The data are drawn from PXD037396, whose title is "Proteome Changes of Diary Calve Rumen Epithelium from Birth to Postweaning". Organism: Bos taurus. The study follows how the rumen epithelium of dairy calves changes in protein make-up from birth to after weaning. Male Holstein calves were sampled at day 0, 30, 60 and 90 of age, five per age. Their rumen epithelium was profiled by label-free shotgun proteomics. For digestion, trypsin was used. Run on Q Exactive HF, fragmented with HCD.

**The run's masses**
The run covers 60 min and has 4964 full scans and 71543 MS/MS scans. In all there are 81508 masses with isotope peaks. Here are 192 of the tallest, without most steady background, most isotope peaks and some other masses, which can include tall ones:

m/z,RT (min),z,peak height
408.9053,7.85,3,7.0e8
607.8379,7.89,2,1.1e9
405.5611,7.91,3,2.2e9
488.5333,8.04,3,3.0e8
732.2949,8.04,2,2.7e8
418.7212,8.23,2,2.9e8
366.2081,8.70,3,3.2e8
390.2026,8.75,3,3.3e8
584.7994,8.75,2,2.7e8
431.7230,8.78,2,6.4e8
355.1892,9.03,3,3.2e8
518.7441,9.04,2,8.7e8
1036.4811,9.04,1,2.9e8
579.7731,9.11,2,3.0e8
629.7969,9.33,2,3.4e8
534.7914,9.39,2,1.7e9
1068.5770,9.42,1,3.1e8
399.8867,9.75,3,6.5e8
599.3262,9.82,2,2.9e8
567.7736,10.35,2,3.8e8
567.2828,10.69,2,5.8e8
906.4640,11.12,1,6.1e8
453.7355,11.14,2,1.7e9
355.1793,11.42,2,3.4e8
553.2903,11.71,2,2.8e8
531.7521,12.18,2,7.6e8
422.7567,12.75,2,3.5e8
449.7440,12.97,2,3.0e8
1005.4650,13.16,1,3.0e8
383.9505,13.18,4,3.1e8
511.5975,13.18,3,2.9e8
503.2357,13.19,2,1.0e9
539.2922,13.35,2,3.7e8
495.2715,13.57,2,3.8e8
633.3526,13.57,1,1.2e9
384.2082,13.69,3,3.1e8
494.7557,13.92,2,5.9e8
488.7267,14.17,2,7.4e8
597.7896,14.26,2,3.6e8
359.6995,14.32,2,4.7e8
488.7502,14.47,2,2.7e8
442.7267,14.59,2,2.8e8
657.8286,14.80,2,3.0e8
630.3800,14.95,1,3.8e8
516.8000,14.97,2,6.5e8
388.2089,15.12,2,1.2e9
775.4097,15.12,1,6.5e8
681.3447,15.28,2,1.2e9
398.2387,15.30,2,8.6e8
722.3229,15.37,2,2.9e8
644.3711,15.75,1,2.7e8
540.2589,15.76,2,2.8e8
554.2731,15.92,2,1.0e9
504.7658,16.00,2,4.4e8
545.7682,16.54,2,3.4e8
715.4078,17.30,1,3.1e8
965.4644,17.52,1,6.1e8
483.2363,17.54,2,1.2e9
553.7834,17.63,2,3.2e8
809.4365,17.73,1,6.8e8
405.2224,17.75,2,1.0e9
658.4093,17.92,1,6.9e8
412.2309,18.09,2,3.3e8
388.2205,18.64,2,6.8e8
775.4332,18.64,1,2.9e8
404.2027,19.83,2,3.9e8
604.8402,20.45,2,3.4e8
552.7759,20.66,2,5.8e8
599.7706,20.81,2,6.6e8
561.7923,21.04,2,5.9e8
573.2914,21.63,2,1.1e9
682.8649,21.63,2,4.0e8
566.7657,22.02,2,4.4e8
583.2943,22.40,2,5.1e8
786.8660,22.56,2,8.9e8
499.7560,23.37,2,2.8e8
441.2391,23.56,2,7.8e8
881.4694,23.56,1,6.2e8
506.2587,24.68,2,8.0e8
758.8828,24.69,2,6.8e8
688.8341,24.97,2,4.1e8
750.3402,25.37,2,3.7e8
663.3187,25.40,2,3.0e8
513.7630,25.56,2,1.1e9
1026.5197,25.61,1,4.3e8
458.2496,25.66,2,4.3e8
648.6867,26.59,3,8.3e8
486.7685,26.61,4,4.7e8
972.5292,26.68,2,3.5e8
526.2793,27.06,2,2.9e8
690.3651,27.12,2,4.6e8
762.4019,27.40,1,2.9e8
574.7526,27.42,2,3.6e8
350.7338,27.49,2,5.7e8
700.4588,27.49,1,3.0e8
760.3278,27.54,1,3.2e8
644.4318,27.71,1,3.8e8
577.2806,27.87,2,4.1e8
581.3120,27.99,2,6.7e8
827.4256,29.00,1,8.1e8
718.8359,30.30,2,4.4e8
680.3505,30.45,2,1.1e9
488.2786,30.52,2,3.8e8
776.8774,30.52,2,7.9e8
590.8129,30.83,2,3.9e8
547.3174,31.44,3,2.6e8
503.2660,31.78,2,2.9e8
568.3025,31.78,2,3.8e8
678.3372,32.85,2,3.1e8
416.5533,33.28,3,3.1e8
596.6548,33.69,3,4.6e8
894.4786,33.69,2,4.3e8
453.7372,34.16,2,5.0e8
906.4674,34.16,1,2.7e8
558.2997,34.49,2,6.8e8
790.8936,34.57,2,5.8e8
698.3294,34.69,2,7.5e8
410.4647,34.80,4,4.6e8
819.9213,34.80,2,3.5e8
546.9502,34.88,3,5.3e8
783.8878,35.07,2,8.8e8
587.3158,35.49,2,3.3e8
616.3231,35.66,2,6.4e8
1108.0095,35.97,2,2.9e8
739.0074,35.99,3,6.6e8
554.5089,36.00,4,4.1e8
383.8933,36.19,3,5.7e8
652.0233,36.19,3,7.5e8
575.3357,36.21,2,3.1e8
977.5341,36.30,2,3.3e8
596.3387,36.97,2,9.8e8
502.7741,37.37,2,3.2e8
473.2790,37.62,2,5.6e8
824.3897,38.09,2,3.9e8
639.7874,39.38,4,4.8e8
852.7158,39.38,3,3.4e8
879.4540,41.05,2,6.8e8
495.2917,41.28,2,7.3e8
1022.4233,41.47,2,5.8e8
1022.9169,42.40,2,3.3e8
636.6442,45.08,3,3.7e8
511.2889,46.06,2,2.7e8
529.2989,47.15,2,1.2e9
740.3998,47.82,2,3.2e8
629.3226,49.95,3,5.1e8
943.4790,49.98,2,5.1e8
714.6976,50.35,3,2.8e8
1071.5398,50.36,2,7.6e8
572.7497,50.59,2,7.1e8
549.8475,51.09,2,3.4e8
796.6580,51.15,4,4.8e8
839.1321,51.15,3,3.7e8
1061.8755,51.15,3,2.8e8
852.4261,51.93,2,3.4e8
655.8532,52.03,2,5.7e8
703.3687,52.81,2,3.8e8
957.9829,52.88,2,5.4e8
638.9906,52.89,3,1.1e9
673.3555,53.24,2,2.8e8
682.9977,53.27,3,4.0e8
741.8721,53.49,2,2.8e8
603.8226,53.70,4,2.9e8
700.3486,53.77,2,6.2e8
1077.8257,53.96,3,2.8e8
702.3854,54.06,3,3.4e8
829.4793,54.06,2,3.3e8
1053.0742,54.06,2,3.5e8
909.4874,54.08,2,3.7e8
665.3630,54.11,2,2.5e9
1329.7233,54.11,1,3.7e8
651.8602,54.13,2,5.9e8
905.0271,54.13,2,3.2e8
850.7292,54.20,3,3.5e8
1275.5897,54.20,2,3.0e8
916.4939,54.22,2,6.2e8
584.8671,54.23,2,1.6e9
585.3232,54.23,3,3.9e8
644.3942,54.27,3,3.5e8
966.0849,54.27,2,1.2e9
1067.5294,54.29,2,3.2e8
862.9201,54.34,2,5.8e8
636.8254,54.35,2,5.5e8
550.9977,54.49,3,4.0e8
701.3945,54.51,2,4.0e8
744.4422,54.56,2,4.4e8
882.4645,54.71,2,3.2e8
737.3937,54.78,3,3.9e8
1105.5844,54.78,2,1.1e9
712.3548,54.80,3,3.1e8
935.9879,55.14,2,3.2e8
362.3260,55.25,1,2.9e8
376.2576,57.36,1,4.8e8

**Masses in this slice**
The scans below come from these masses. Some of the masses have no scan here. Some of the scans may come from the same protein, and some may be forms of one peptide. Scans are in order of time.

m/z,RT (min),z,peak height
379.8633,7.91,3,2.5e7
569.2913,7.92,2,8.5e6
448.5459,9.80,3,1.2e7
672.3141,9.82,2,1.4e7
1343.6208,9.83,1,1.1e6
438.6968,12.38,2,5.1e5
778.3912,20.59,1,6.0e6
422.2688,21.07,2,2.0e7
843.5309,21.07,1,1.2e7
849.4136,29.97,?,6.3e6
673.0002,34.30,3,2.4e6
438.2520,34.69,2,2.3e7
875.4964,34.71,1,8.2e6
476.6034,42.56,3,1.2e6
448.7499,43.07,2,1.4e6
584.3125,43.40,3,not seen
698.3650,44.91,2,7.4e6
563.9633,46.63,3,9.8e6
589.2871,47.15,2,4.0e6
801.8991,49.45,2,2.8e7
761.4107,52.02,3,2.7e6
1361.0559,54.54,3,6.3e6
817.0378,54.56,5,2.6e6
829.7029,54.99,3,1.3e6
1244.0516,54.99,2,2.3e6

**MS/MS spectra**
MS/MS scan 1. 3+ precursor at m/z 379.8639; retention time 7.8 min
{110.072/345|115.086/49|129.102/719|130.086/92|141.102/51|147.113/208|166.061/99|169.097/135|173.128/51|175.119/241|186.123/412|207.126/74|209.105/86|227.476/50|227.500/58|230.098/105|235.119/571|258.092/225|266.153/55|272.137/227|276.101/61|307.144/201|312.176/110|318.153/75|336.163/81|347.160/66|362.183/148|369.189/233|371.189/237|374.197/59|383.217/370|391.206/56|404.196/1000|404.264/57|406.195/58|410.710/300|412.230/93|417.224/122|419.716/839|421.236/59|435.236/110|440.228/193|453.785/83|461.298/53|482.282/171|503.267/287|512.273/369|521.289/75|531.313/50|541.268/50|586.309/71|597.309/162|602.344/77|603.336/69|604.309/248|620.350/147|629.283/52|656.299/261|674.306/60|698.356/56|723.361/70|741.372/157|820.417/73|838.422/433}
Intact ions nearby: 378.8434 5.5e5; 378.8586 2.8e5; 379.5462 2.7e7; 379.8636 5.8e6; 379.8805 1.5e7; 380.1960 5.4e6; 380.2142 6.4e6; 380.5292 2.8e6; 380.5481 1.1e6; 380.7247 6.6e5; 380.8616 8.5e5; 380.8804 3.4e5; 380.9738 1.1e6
Rank 1: RDPATDVAHR [secure, 99%]
Protein: Protein-glutamine gamma-glutamyltransferase E (TGM3, A6QP57)
Annotation: 110.072 = imm(H), 175.119 = y1, 272.137 = b2, 312.176 = y2, 369.189 = b3, 383.217 = y3, 412.230 = a4, 440.228 = b4, 482.282 = y4, 541.268 = b5, 597.309 = y5, 656.299 = b6, 698.356 = y6
Probable co-eluting peptide: IGKPHTVPC[+57.0215]K [z=3] - 147.113 = y1, 307.144 = y2, 404.196 = y3, 503.267 = y4, 604.309 = y5, 741.372 = y6, 838.422 = y7

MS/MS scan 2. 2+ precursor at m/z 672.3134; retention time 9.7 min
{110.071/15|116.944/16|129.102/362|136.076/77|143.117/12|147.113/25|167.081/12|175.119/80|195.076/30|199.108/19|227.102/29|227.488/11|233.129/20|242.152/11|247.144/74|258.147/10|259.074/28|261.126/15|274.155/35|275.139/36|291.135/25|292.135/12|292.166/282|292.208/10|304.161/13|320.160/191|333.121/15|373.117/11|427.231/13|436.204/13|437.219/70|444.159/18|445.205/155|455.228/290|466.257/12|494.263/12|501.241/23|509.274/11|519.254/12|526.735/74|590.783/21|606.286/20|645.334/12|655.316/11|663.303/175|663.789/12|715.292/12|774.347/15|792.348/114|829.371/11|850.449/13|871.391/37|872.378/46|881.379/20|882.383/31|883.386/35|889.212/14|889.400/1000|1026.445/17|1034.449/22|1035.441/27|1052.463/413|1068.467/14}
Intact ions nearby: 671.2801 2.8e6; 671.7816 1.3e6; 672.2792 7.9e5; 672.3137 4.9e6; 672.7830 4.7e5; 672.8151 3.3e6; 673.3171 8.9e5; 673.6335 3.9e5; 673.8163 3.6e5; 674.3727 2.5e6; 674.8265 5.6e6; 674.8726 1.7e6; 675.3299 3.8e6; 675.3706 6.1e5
Rank 1: YKYPEGSSQER [secure, 99%]
Protein: Protein-glutamine gamma-glutamyltransferase E (TGM3, A6QP57)
Annotation: 136.076 = imm(Y), 175.119 = y1, 199.108 = internal PE-CO, 227.102 = internal PE, 274.155 = b2-H2O, 275.139 = b2-NH3, 292.166 = b2, 304.161 = y2, 427.231 = a3, 437.219 = b3-H2O, 445.205 = y8++, 455.228 = b3, 501.241 = y4-H2O, 519.254 = y4, 526.735 = y9++, 590.783 = y10++, 606.286 = y5, 663.303 = y6, 792.348 = y7, 871.391 = y8-H2O, 872.378 = y8-NH3, 889.400 = y8, 1034.449 = y9-H2O, 1035.441 = y9-NH3, 1052.463 = y9

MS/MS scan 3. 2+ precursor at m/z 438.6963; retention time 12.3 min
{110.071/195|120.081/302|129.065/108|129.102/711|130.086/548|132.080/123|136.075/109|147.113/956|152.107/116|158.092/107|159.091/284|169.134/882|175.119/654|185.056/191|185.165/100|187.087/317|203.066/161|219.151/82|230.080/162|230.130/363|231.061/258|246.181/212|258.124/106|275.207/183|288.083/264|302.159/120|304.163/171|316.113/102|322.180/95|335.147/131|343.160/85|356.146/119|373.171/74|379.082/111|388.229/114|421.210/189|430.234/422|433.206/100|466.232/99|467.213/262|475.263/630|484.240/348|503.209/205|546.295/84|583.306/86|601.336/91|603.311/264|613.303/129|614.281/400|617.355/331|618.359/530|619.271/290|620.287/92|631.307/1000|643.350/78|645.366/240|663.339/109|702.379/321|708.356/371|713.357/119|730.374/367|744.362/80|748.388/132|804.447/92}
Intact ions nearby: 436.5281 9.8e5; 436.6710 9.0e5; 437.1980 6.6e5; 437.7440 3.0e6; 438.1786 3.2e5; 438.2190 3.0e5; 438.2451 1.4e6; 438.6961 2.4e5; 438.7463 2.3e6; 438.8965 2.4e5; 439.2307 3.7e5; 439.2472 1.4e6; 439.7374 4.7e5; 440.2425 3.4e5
Rank 1: no confident match

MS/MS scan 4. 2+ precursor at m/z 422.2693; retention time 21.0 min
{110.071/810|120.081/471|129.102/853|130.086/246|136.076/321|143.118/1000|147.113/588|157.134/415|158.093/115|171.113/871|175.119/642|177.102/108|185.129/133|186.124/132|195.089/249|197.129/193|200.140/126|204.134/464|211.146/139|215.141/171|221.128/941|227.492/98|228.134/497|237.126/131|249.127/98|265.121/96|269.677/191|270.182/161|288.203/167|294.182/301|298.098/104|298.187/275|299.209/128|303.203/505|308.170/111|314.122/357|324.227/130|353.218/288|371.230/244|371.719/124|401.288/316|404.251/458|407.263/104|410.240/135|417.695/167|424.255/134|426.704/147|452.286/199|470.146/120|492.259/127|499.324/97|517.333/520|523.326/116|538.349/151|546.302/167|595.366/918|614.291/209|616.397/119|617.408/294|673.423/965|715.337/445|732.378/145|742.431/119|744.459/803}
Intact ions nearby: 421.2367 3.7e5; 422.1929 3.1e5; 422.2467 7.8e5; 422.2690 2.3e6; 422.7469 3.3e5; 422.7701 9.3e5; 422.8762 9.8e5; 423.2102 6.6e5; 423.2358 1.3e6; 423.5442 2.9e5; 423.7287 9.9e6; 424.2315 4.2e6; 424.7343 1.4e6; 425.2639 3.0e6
Rank 1: VAGVLTVGK [secure, 99%]
Protein: Protein-glutamine gamma-glutamyltransferase E (TGM3, A6QP57)
Annotation: 129.102 = y1-H2O, 130.086 = y1-NH3, 143.118 = a2, 147.113 = y1, 171.113 = b2, 186.124 = y2-H2O, 200.140 = a3, 204.134 = y2, 228.134 = b3, 270.182 = internal GVL, 303.203 = y3, 371.230 = internal GVLT, 404.251 = y4, 499.324 = y5-H2O, 517.333 = y5, 523.326 = b6-H2O, 616.397 = y6, 673.423 = y7, 744.459 = y8
Probable co-eluting peptide: TFGHLLR [z=2] - 175.119 = y1, 288.203 = y2, 401.288 = y3, 538.349 = y4, 595.366 = y5, 742.431 = y6

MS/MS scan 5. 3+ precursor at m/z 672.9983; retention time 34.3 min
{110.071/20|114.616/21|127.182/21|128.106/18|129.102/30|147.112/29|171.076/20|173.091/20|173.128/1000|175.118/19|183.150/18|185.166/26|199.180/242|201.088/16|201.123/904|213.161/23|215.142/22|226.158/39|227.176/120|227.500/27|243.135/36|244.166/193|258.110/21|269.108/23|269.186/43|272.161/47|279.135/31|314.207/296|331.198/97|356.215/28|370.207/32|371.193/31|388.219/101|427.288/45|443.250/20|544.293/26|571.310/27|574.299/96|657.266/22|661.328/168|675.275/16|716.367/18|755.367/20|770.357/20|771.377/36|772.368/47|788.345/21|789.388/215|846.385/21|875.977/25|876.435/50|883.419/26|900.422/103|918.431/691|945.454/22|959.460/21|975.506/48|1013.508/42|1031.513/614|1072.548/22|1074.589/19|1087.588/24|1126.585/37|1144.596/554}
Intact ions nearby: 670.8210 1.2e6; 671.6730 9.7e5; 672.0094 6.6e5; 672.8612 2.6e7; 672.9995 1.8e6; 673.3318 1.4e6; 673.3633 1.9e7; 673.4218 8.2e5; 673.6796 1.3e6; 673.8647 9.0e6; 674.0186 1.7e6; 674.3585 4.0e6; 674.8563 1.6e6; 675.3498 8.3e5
Rank 1: KEGGGGISC[+57.0215]VLQDGHVFEK [probable, 90%]
Protein: Oxygen-dependent coproporphyrinogen-III oxidase, mitochondrial (CPOX, E1BKY9)
Annotation: 110.071 = imm(H), 129.102 = y1-H2O, 147.112 = y1, 716.367 = y6, 789.388 = b16-NH3++, 846.385 = b9, 945.454 = b10, 959.460 = y8, 1072.548 = y9

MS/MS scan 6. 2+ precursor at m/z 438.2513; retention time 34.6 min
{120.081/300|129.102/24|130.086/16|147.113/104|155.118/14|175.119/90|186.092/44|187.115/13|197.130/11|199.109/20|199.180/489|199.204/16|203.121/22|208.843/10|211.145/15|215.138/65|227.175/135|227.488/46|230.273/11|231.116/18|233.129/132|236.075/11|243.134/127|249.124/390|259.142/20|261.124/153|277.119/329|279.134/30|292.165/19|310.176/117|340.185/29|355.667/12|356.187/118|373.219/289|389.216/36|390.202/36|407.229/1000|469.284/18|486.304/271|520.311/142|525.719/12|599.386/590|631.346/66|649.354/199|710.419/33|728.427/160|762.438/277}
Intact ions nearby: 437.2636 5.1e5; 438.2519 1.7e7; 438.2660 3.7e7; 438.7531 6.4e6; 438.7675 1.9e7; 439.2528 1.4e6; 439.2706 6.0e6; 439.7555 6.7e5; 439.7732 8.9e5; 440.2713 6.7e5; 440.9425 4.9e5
Rank 1: FEILPTR [secure, 99%]
Protein: Protein-glutamine gamma-glutamyltransferase E (TGM3, A6QP57)
Annotation: 120.081 = imm(F), 175.119 = y1, 199.109 = internal PT, 199.180 = internal IL-CO, 211.145 = internal LP, 215.138 = internal EI-CO, 227.175 = internal IL, 243.134 = internal EI, 249.124 = a2, 259.142 = y2-NH3, 277.119 = b2, 373.219 = y3, 390.202 = b3, 486.304 = y4, 599.386 = y5, 710.419 = y6-H2O, 728.427 = y6

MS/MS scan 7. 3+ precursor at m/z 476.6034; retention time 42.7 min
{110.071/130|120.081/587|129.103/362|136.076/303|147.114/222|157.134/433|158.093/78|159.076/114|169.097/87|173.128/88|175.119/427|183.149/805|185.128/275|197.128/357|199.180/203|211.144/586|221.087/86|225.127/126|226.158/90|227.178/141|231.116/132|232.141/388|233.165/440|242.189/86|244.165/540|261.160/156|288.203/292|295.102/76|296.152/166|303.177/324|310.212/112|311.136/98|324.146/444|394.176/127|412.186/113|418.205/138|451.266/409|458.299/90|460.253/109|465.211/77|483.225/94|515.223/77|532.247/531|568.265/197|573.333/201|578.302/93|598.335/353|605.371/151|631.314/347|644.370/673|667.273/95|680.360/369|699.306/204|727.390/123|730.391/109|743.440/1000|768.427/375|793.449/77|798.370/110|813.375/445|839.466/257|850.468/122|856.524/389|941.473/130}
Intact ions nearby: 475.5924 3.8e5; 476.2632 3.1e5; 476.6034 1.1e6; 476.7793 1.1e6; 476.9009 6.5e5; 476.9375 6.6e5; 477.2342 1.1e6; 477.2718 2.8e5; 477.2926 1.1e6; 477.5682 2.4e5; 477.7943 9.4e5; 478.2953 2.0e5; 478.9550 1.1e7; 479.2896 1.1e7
Rank 1: LFIIKPSGFYDK [probable, 90%]
Protein: NADH dehydrogenase [ubiquinone] 1 beta subcomplex subunit 5, mitochondrial (NDUFB5, Q02380)
Annotation: 120.081 = imm(F), 129.103 = y1-H2O, 136.076 = imm(Y), 147.114 = y1, 233.165 = a2, 261.160 = b2, 699.306 = y6-NH3, 813.375 = y7, 856.524 = b8, 941.473 = y8

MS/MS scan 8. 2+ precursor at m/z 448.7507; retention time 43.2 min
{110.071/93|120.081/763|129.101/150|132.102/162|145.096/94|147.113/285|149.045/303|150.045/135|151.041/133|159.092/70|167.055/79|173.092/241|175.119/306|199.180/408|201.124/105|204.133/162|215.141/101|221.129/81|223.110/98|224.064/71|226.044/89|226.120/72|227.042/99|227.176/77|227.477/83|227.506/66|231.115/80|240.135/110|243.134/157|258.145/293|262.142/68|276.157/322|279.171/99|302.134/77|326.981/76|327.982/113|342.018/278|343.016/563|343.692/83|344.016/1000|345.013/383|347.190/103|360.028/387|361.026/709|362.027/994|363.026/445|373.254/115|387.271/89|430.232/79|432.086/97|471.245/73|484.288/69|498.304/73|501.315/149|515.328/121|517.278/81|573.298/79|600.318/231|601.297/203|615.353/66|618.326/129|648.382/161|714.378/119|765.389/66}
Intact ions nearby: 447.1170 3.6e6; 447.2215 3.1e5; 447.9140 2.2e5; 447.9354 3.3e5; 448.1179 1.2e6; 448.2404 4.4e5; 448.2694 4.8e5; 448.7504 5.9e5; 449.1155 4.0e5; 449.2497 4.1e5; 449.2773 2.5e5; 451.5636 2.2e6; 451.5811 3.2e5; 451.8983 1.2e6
Rank 1: KGTVMTFL [probable, 90%]
Protein: D-dopachrome decarboxylase (DDT, A5PK65)
Annotation: 120.081 = imm(F), 132.102 = y1, 279.171 = y2, 517.278 = b5, 600.318 = b6-H2O, 601.297 = b6-NH3, 618.326 = b6, 765.389 = b7

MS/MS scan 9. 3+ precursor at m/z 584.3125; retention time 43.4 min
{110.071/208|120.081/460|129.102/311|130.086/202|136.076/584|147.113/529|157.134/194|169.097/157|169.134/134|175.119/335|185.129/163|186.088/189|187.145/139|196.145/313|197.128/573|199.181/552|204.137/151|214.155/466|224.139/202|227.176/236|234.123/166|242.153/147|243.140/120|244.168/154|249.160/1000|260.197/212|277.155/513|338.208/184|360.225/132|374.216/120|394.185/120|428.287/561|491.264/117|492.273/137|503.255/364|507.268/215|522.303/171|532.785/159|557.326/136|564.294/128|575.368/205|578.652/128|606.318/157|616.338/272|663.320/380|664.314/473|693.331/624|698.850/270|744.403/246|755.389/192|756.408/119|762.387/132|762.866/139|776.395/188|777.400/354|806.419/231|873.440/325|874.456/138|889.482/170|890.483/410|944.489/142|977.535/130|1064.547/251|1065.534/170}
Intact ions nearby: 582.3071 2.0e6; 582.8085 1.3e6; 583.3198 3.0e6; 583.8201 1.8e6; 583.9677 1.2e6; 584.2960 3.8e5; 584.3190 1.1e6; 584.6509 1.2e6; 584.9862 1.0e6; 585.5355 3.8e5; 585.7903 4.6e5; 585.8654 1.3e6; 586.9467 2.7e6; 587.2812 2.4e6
Rank 1: QLLANFSC[+57.0215]NKFPAIK [secure, 99%]
Protein: Protein-glutamine gamma-glutamyltransferase E (TGM3, A6QP57)
Annotation: 120.081 = imm(F), 129.102 = y1-H2O, 130.086 = y1-NH3, 147.113 = y1, 214.155 = a2, 224.139 = b2-H2O, 242.153 = b2, 260.197 = y2, 338.208 = b3-NH3, 428.287 = y4, 522.303 = b5-H2O, 532.785 = y9++, 606.318 = y10++, 698.850 = y12++, 755.389 = y13++, 756.408 = b7-H2O, 977.535 = y8, 1064.547 = y9
Probable co-eluting peptide: HGQALGELAEQLEQAR [z=3] - 175.119 = y1, 374.216 = y3, 394.185 = b4, 503.255 = y4, 507.268 = b5, 616.338 = y5, 693.331 = b7, 744.403 = y6, 806.419 = b8, 873.440 = y7

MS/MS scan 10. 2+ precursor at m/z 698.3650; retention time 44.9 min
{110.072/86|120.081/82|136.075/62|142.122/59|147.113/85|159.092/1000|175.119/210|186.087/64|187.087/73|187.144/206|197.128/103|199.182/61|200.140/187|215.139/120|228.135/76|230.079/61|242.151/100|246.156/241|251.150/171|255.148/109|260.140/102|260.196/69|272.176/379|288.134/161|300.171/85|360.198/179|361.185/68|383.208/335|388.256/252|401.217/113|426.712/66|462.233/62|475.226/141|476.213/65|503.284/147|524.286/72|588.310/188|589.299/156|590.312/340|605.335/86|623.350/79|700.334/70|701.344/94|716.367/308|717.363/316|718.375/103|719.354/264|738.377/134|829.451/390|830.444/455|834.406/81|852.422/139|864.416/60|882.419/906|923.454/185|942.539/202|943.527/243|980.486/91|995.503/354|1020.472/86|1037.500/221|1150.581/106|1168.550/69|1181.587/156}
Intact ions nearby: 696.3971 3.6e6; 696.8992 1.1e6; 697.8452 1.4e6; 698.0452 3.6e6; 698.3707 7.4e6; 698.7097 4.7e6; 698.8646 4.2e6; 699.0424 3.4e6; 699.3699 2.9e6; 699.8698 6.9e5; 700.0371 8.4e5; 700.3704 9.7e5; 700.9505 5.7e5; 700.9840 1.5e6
Rank 1: ITWIYESN[+0.9840]GALK [secure, 99%]
Protein: Protein-glutamine gamma-glutamyltransferase E (TGM3, A6QP57)
Annotation: 136.075 = imm(Y), 147.113 = y1, 159.092 = imm(W), 187.144 = a2, 197.128 = b2-H2O, 215.139 = b2, 242.151 = internal GAL, 260.140 = internal TW-CO, 260.196 = y2, 272.176 = internal WI-CO, 288.134 = internal TW, 300.171 = internal WI, 383.208 = b3-H2O, 388.256 = y4, 401.217 = b3, 503.284 = y5, 590.312 = y6, 701.344 = y7-H2O, 719.354 = y7, 864.416 = y8-H2O, 882.419 = y8, 995.503 = y9, 1181.587 = y10

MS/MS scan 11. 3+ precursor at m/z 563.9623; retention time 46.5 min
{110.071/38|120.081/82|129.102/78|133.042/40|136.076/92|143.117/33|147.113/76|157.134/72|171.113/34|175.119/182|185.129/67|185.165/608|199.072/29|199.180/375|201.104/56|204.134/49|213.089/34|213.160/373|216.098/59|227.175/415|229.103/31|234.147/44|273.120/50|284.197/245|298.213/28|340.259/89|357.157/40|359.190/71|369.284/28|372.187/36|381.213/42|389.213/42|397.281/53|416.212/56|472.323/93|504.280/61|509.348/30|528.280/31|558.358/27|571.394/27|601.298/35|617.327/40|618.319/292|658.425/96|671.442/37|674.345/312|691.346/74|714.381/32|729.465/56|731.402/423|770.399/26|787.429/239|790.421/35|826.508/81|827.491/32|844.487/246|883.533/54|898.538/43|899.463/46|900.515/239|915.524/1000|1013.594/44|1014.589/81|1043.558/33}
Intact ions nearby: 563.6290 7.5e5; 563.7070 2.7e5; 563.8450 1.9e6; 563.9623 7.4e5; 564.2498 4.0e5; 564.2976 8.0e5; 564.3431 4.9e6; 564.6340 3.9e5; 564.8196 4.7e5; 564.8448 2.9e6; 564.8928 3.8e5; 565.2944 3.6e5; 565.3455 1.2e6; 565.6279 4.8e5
Rank 1: SQGVFQC[+57.0215]GPASVIAIR [probable, 90%]
Protein: Protein-glutamine gamma-glutamyltransferase E (TGM3, A6QP57)
Annotation: 120.081 = imm(F), 133.042 = imm(C(cam)), 175.119 = y1, 199.072 = b2-NH3, 216.098 = b2, 273.120 = b3, 372.187 = b4, 472.323 = y4, 571.394 = y5, 658.425 = y6, 729.465 = y7, 826.508 = y8, 883.533 = y9, 1043.558 = y10
Probable co-eluting peptide: ILLLGLDNAGK [z=2] - 147.113 = y1, 204.134 = y2, 227.175 = b2, 340.259 = b3, 389.213 = y4, 617.327 = y6, 674.345 = y7, 787.429 = y8, 900.515 = y9, 1013.594 = y10

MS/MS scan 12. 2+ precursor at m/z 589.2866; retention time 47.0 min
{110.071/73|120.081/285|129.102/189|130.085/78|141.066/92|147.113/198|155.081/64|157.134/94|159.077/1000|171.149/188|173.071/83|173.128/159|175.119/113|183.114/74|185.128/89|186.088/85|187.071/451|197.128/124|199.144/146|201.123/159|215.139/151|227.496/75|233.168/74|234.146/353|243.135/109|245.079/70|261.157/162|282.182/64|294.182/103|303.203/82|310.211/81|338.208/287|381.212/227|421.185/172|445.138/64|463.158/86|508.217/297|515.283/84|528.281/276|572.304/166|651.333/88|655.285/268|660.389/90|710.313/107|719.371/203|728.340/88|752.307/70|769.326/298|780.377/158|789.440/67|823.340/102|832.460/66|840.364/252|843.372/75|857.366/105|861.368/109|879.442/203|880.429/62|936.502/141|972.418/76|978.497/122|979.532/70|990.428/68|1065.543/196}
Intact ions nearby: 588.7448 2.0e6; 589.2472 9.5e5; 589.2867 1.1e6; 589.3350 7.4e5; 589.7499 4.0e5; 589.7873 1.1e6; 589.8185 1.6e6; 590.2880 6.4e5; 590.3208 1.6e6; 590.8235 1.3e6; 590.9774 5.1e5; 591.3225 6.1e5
Rank 1: [-17.0265]-QLLANFSC[+57.0215]NK [secure, 99%]
Protein: Protein-glutamine gamma-glutamyltransferase E (TGM3, A6QP57)
Annotation: 120.081 = imm(F), 129.102 = y1-H2O, 130.085 = y1-NH3, 147.113 = y1, 197.128 = a2, 261.157 = y2, 310.211 = a3, 338.208 = b3, 421.185 = y3, 508.217 = y4, 655.285 = y5, 752.307 = y6-NH3, 769.326 = y6, 823.340 = y7-NH3, 840.364 = y7

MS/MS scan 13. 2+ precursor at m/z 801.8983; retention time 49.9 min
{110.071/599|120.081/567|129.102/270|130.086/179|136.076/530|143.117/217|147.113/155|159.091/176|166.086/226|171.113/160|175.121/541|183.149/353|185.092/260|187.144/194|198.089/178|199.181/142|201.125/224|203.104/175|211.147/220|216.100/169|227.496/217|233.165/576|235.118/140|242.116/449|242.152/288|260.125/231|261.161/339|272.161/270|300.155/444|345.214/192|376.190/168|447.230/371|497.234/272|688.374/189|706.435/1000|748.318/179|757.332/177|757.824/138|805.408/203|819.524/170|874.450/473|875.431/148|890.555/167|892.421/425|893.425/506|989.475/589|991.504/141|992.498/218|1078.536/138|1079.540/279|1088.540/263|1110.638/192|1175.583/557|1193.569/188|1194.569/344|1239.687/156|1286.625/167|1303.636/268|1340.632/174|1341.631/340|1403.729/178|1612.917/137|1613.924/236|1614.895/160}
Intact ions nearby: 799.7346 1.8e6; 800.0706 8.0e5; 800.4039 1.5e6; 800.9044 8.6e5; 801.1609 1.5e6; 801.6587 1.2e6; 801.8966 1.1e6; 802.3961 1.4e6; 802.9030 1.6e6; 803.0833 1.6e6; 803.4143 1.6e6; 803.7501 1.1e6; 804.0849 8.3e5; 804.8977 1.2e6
Rank 1: [+42.0106]-SGLQSVDWQIASNR [secure, 99%]
Protein: Protein-glutamine gamma-glutamyltransferase E (TGM3, A6QP57)
Annotation: 159.091 = imm(W), 175.121 = y1, 272.161 = a3, 300.155 = b3, 376.190 = y3, 447.230 = y4, 497.234 = b5-H2O, 688.374 = y6, 874.450 = y7, 989.475 = y8, 1088.540 = y9, 1175.583 = y10, 1286.625 = y11-NH3, 1303.636 = y11

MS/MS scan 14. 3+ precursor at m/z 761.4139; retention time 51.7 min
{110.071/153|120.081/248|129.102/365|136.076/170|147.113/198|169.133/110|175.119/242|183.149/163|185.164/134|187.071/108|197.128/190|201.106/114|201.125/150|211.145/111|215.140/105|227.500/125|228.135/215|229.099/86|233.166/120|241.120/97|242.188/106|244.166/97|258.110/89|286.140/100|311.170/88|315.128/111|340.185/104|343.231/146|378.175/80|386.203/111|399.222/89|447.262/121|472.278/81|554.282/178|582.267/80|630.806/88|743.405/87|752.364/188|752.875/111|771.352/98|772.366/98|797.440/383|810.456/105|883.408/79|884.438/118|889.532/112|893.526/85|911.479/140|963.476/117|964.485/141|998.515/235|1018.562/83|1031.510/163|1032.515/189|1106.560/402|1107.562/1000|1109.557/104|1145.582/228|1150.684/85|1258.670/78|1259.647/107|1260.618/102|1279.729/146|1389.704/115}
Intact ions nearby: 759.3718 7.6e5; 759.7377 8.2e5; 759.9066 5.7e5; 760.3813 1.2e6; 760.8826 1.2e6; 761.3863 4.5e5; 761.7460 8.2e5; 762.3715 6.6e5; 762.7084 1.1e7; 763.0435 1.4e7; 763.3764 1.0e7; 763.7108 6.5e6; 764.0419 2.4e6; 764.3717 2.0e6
Rank 1: VQKPVNVQMLFSNPLDEPVK [secure, 99%]
Protein: Protein-glutamine gamma-glutamyltransferase E (TGM3, A6QP57)
Annotation: 120.081 = imm(F), 129.102 = y1-H2O, 147.113 = y1, 228.135 = b2, 311.170 = internal PVN, 343.231 = y3, 399.222 = y7++, 447.262 = b8++, 472.278 = y4, 743.405 = b13++, 797.440 = y7, 893.526 = b8, 911.479 = y8, 998.515 = y9, 1145.582 = y10, 1258.670 = y11, 1389.704 = y12

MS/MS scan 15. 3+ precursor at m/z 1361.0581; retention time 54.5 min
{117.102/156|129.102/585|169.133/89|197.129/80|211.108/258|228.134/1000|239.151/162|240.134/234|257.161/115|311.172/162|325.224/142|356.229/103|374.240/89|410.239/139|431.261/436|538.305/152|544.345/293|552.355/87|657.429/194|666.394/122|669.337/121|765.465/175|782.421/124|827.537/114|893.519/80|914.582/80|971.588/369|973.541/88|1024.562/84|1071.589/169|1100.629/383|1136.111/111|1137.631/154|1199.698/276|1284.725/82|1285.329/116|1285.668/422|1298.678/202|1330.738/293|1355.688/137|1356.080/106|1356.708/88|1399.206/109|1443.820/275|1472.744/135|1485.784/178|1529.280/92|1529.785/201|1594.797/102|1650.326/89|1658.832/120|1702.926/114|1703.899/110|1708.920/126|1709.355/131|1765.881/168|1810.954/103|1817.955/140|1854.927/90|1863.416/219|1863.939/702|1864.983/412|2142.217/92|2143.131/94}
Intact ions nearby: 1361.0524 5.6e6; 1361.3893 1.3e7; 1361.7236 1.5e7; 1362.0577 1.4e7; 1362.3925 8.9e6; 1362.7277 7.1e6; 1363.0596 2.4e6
Relative to scan 14, the neutral mass is about 1798.93 Da heavier. The peaks in common include that scan's b2 and b8. Moved by the same mass, divided by the ion's charge: that scan's y7++ to 1298.678 (y24++ here).
Rank 1: VQKPVNVQMLFSNPLDEPVKDC[+57.0215]VLMVEGSGLLLGNLK [secure, 99%]
Protein: Protein-glutamine gamma-glutamyltransferase E (TGM3, A6QP57)
Annotation: 129.102 = y1-H2O, 169.133 = internal PV-CO, 197.129 = internal PV, 211.108 = b2-NH3, 228.134 = b2, 257.161 = internal QK, 311.172 = internal PVN, 325.224 = internal KPV, 356.229 = b3, 374.240 = y3, 410.239 = internal PVNV, 431.261 = y4, 544.345 = y5, 552.355 = b5, 657.429 = y6, 666.394 = b6, 669.337 = internal PVNVQM, 765.465 = b7, 827.537 = y8, 893.519 = b8, 914.582 = y9, 971.588 = y10, 973.541 = y18++, 1024.562 = b9, 1071.589 = y20++, 1100.629 = y11, 1136.111 = y21++, 1137.631 = b10, 1199.698 = y12, 1284.725 = b11, 1298.678 = y24++, 1330.738 = y13, 1399.206 = y26++, 1443.820 = y14, 1472.744 = y27++, 1485.784 = b13, 1529.280 = y28++, 1529.785 = y28++ iso1, 1594.797 = y29++, 1650.326 = y30-NH3++, 1658.832 = y30++, 1702.926 = y16, 1810.954 = b16, 1817.955 = y17, 1854.927 = y34-NH3++

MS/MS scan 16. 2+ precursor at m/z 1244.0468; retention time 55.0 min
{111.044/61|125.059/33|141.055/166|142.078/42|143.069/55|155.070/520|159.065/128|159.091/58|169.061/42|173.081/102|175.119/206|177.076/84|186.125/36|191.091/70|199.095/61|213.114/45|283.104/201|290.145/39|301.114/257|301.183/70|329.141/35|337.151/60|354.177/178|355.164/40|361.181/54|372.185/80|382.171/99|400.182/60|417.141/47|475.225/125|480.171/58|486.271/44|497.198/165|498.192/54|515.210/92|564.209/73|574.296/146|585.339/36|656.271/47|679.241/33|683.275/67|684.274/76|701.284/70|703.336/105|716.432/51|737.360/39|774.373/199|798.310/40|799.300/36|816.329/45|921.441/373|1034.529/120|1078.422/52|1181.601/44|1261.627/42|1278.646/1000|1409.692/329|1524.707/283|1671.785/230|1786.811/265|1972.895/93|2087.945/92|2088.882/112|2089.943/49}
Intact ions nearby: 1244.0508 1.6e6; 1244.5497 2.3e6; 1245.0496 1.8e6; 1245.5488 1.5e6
Rank 1: EGNVDWDFDMPFIFAEVNADR [secure, 99%]
Protein: Protein-glutamine gamma-glutamyltransferase E (TGM3, A6QP57)
Annotation: 159.091 = imm(W), 169.061 = b2-H2O, 175.119 = y1, 283.104 = b3-H2O, 290.145 = y2, 301.114 = b3, 361.181 = y3, 372.185 = a4, 382.171 = b4-H2O, 400.182 = b4, 417.141 = internal DWD, 475.225 = y4, 497.198 = b5-H2O, 498.192 = b5-NH3, 515.210 = b5, 564.209 = internal DWDF, 574.296 = y5, 683.275 = b6-H2O, 684.274 = b6-NH3, 701.284 = b6, 703.336 = y6, 774.373 = y7, 798.310 = b7-H2O, 799.300 = b7-NH3, 816.329 = b7, 921.441 = y8, 1034.529 = y9, 1078.422 = b9, 1181.601 = y10, 1261.627 = y11-NH3, 1278.646 = y11, 1409.692 = y12, 1524.707 = y13, 1671.785 = y14, 1786.811 = y15, 1972.895 = y16, 2087.945 = y17

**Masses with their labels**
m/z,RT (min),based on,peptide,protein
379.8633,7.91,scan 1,RDPATDVAHR,TGM3
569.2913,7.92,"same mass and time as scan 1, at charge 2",RDPATDVAHR,TGM3
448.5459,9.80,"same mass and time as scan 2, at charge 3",YKYPEGSSQER,TGM3
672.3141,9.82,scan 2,YKYPEGSSQER,TGM3
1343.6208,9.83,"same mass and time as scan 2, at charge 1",YKYPEGSSQER,TGM3
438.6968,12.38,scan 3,unlabelled,-
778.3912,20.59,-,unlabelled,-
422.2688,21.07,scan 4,VAGVLTVGK,TGM3
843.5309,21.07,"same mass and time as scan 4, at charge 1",VAGVLTVGK,TGM3
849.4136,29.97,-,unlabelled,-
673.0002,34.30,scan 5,KEGGGGISC[+57.0215]VLQDGHVFEK,CPOX
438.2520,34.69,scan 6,FEILPTR,TGM3
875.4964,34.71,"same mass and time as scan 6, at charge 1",FEILPTR,TGM3
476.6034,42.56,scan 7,LFIIKPSGFYDK,NDUFB5
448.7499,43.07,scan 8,KGTVMTFL,DDT
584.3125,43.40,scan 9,QLLANFSC[+57.0215]NKFPAIK,TGM3
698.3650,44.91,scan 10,ITWIYESN[+0.9840]GALK,TGM3
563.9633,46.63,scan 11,SQGVFQC[+57.0215]GPASVIAIR,TGM3
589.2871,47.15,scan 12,[-17.0265]-QLLANFSC[+57.0215]NK,TGM3
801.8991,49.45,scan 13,[+42.0106]-SGLQSVDWQIASNR,TGM3
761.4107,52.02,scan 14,VQKPVNVQMLFSNPLDEPVK,TGM3
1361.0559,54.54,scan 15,VQKPVNVQMLFSNPLDEPVKDC[+57.0215]VLMVEGSGLLLGNLK,TGM3
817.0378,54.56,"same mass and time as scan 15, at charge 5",VQKPVNVQMLFSNPLDEPVKDC[+57.0215]VLMVEGSGLLLGNLK,TGM3
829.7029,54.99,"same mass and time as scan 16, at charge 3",EGNVDWDFDMPFIFAEVNADR,TGM3
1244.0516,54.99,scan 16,EGNVDWDFDMPFIFAEVNADR,TGM3

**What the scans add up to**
- Scans 1, 2, 4, 6, 9, 10, 11, 12, 13, 14, 15 and 16: 12 peptides of Protein-glutamine gamma-glutamyltransferase E (TGM3, A6QP57). These scans cover residues 2-15, 200-209, 360-408, 438-448, 487-495, 605-641, 657-663 and 668-682 of its 691 residues.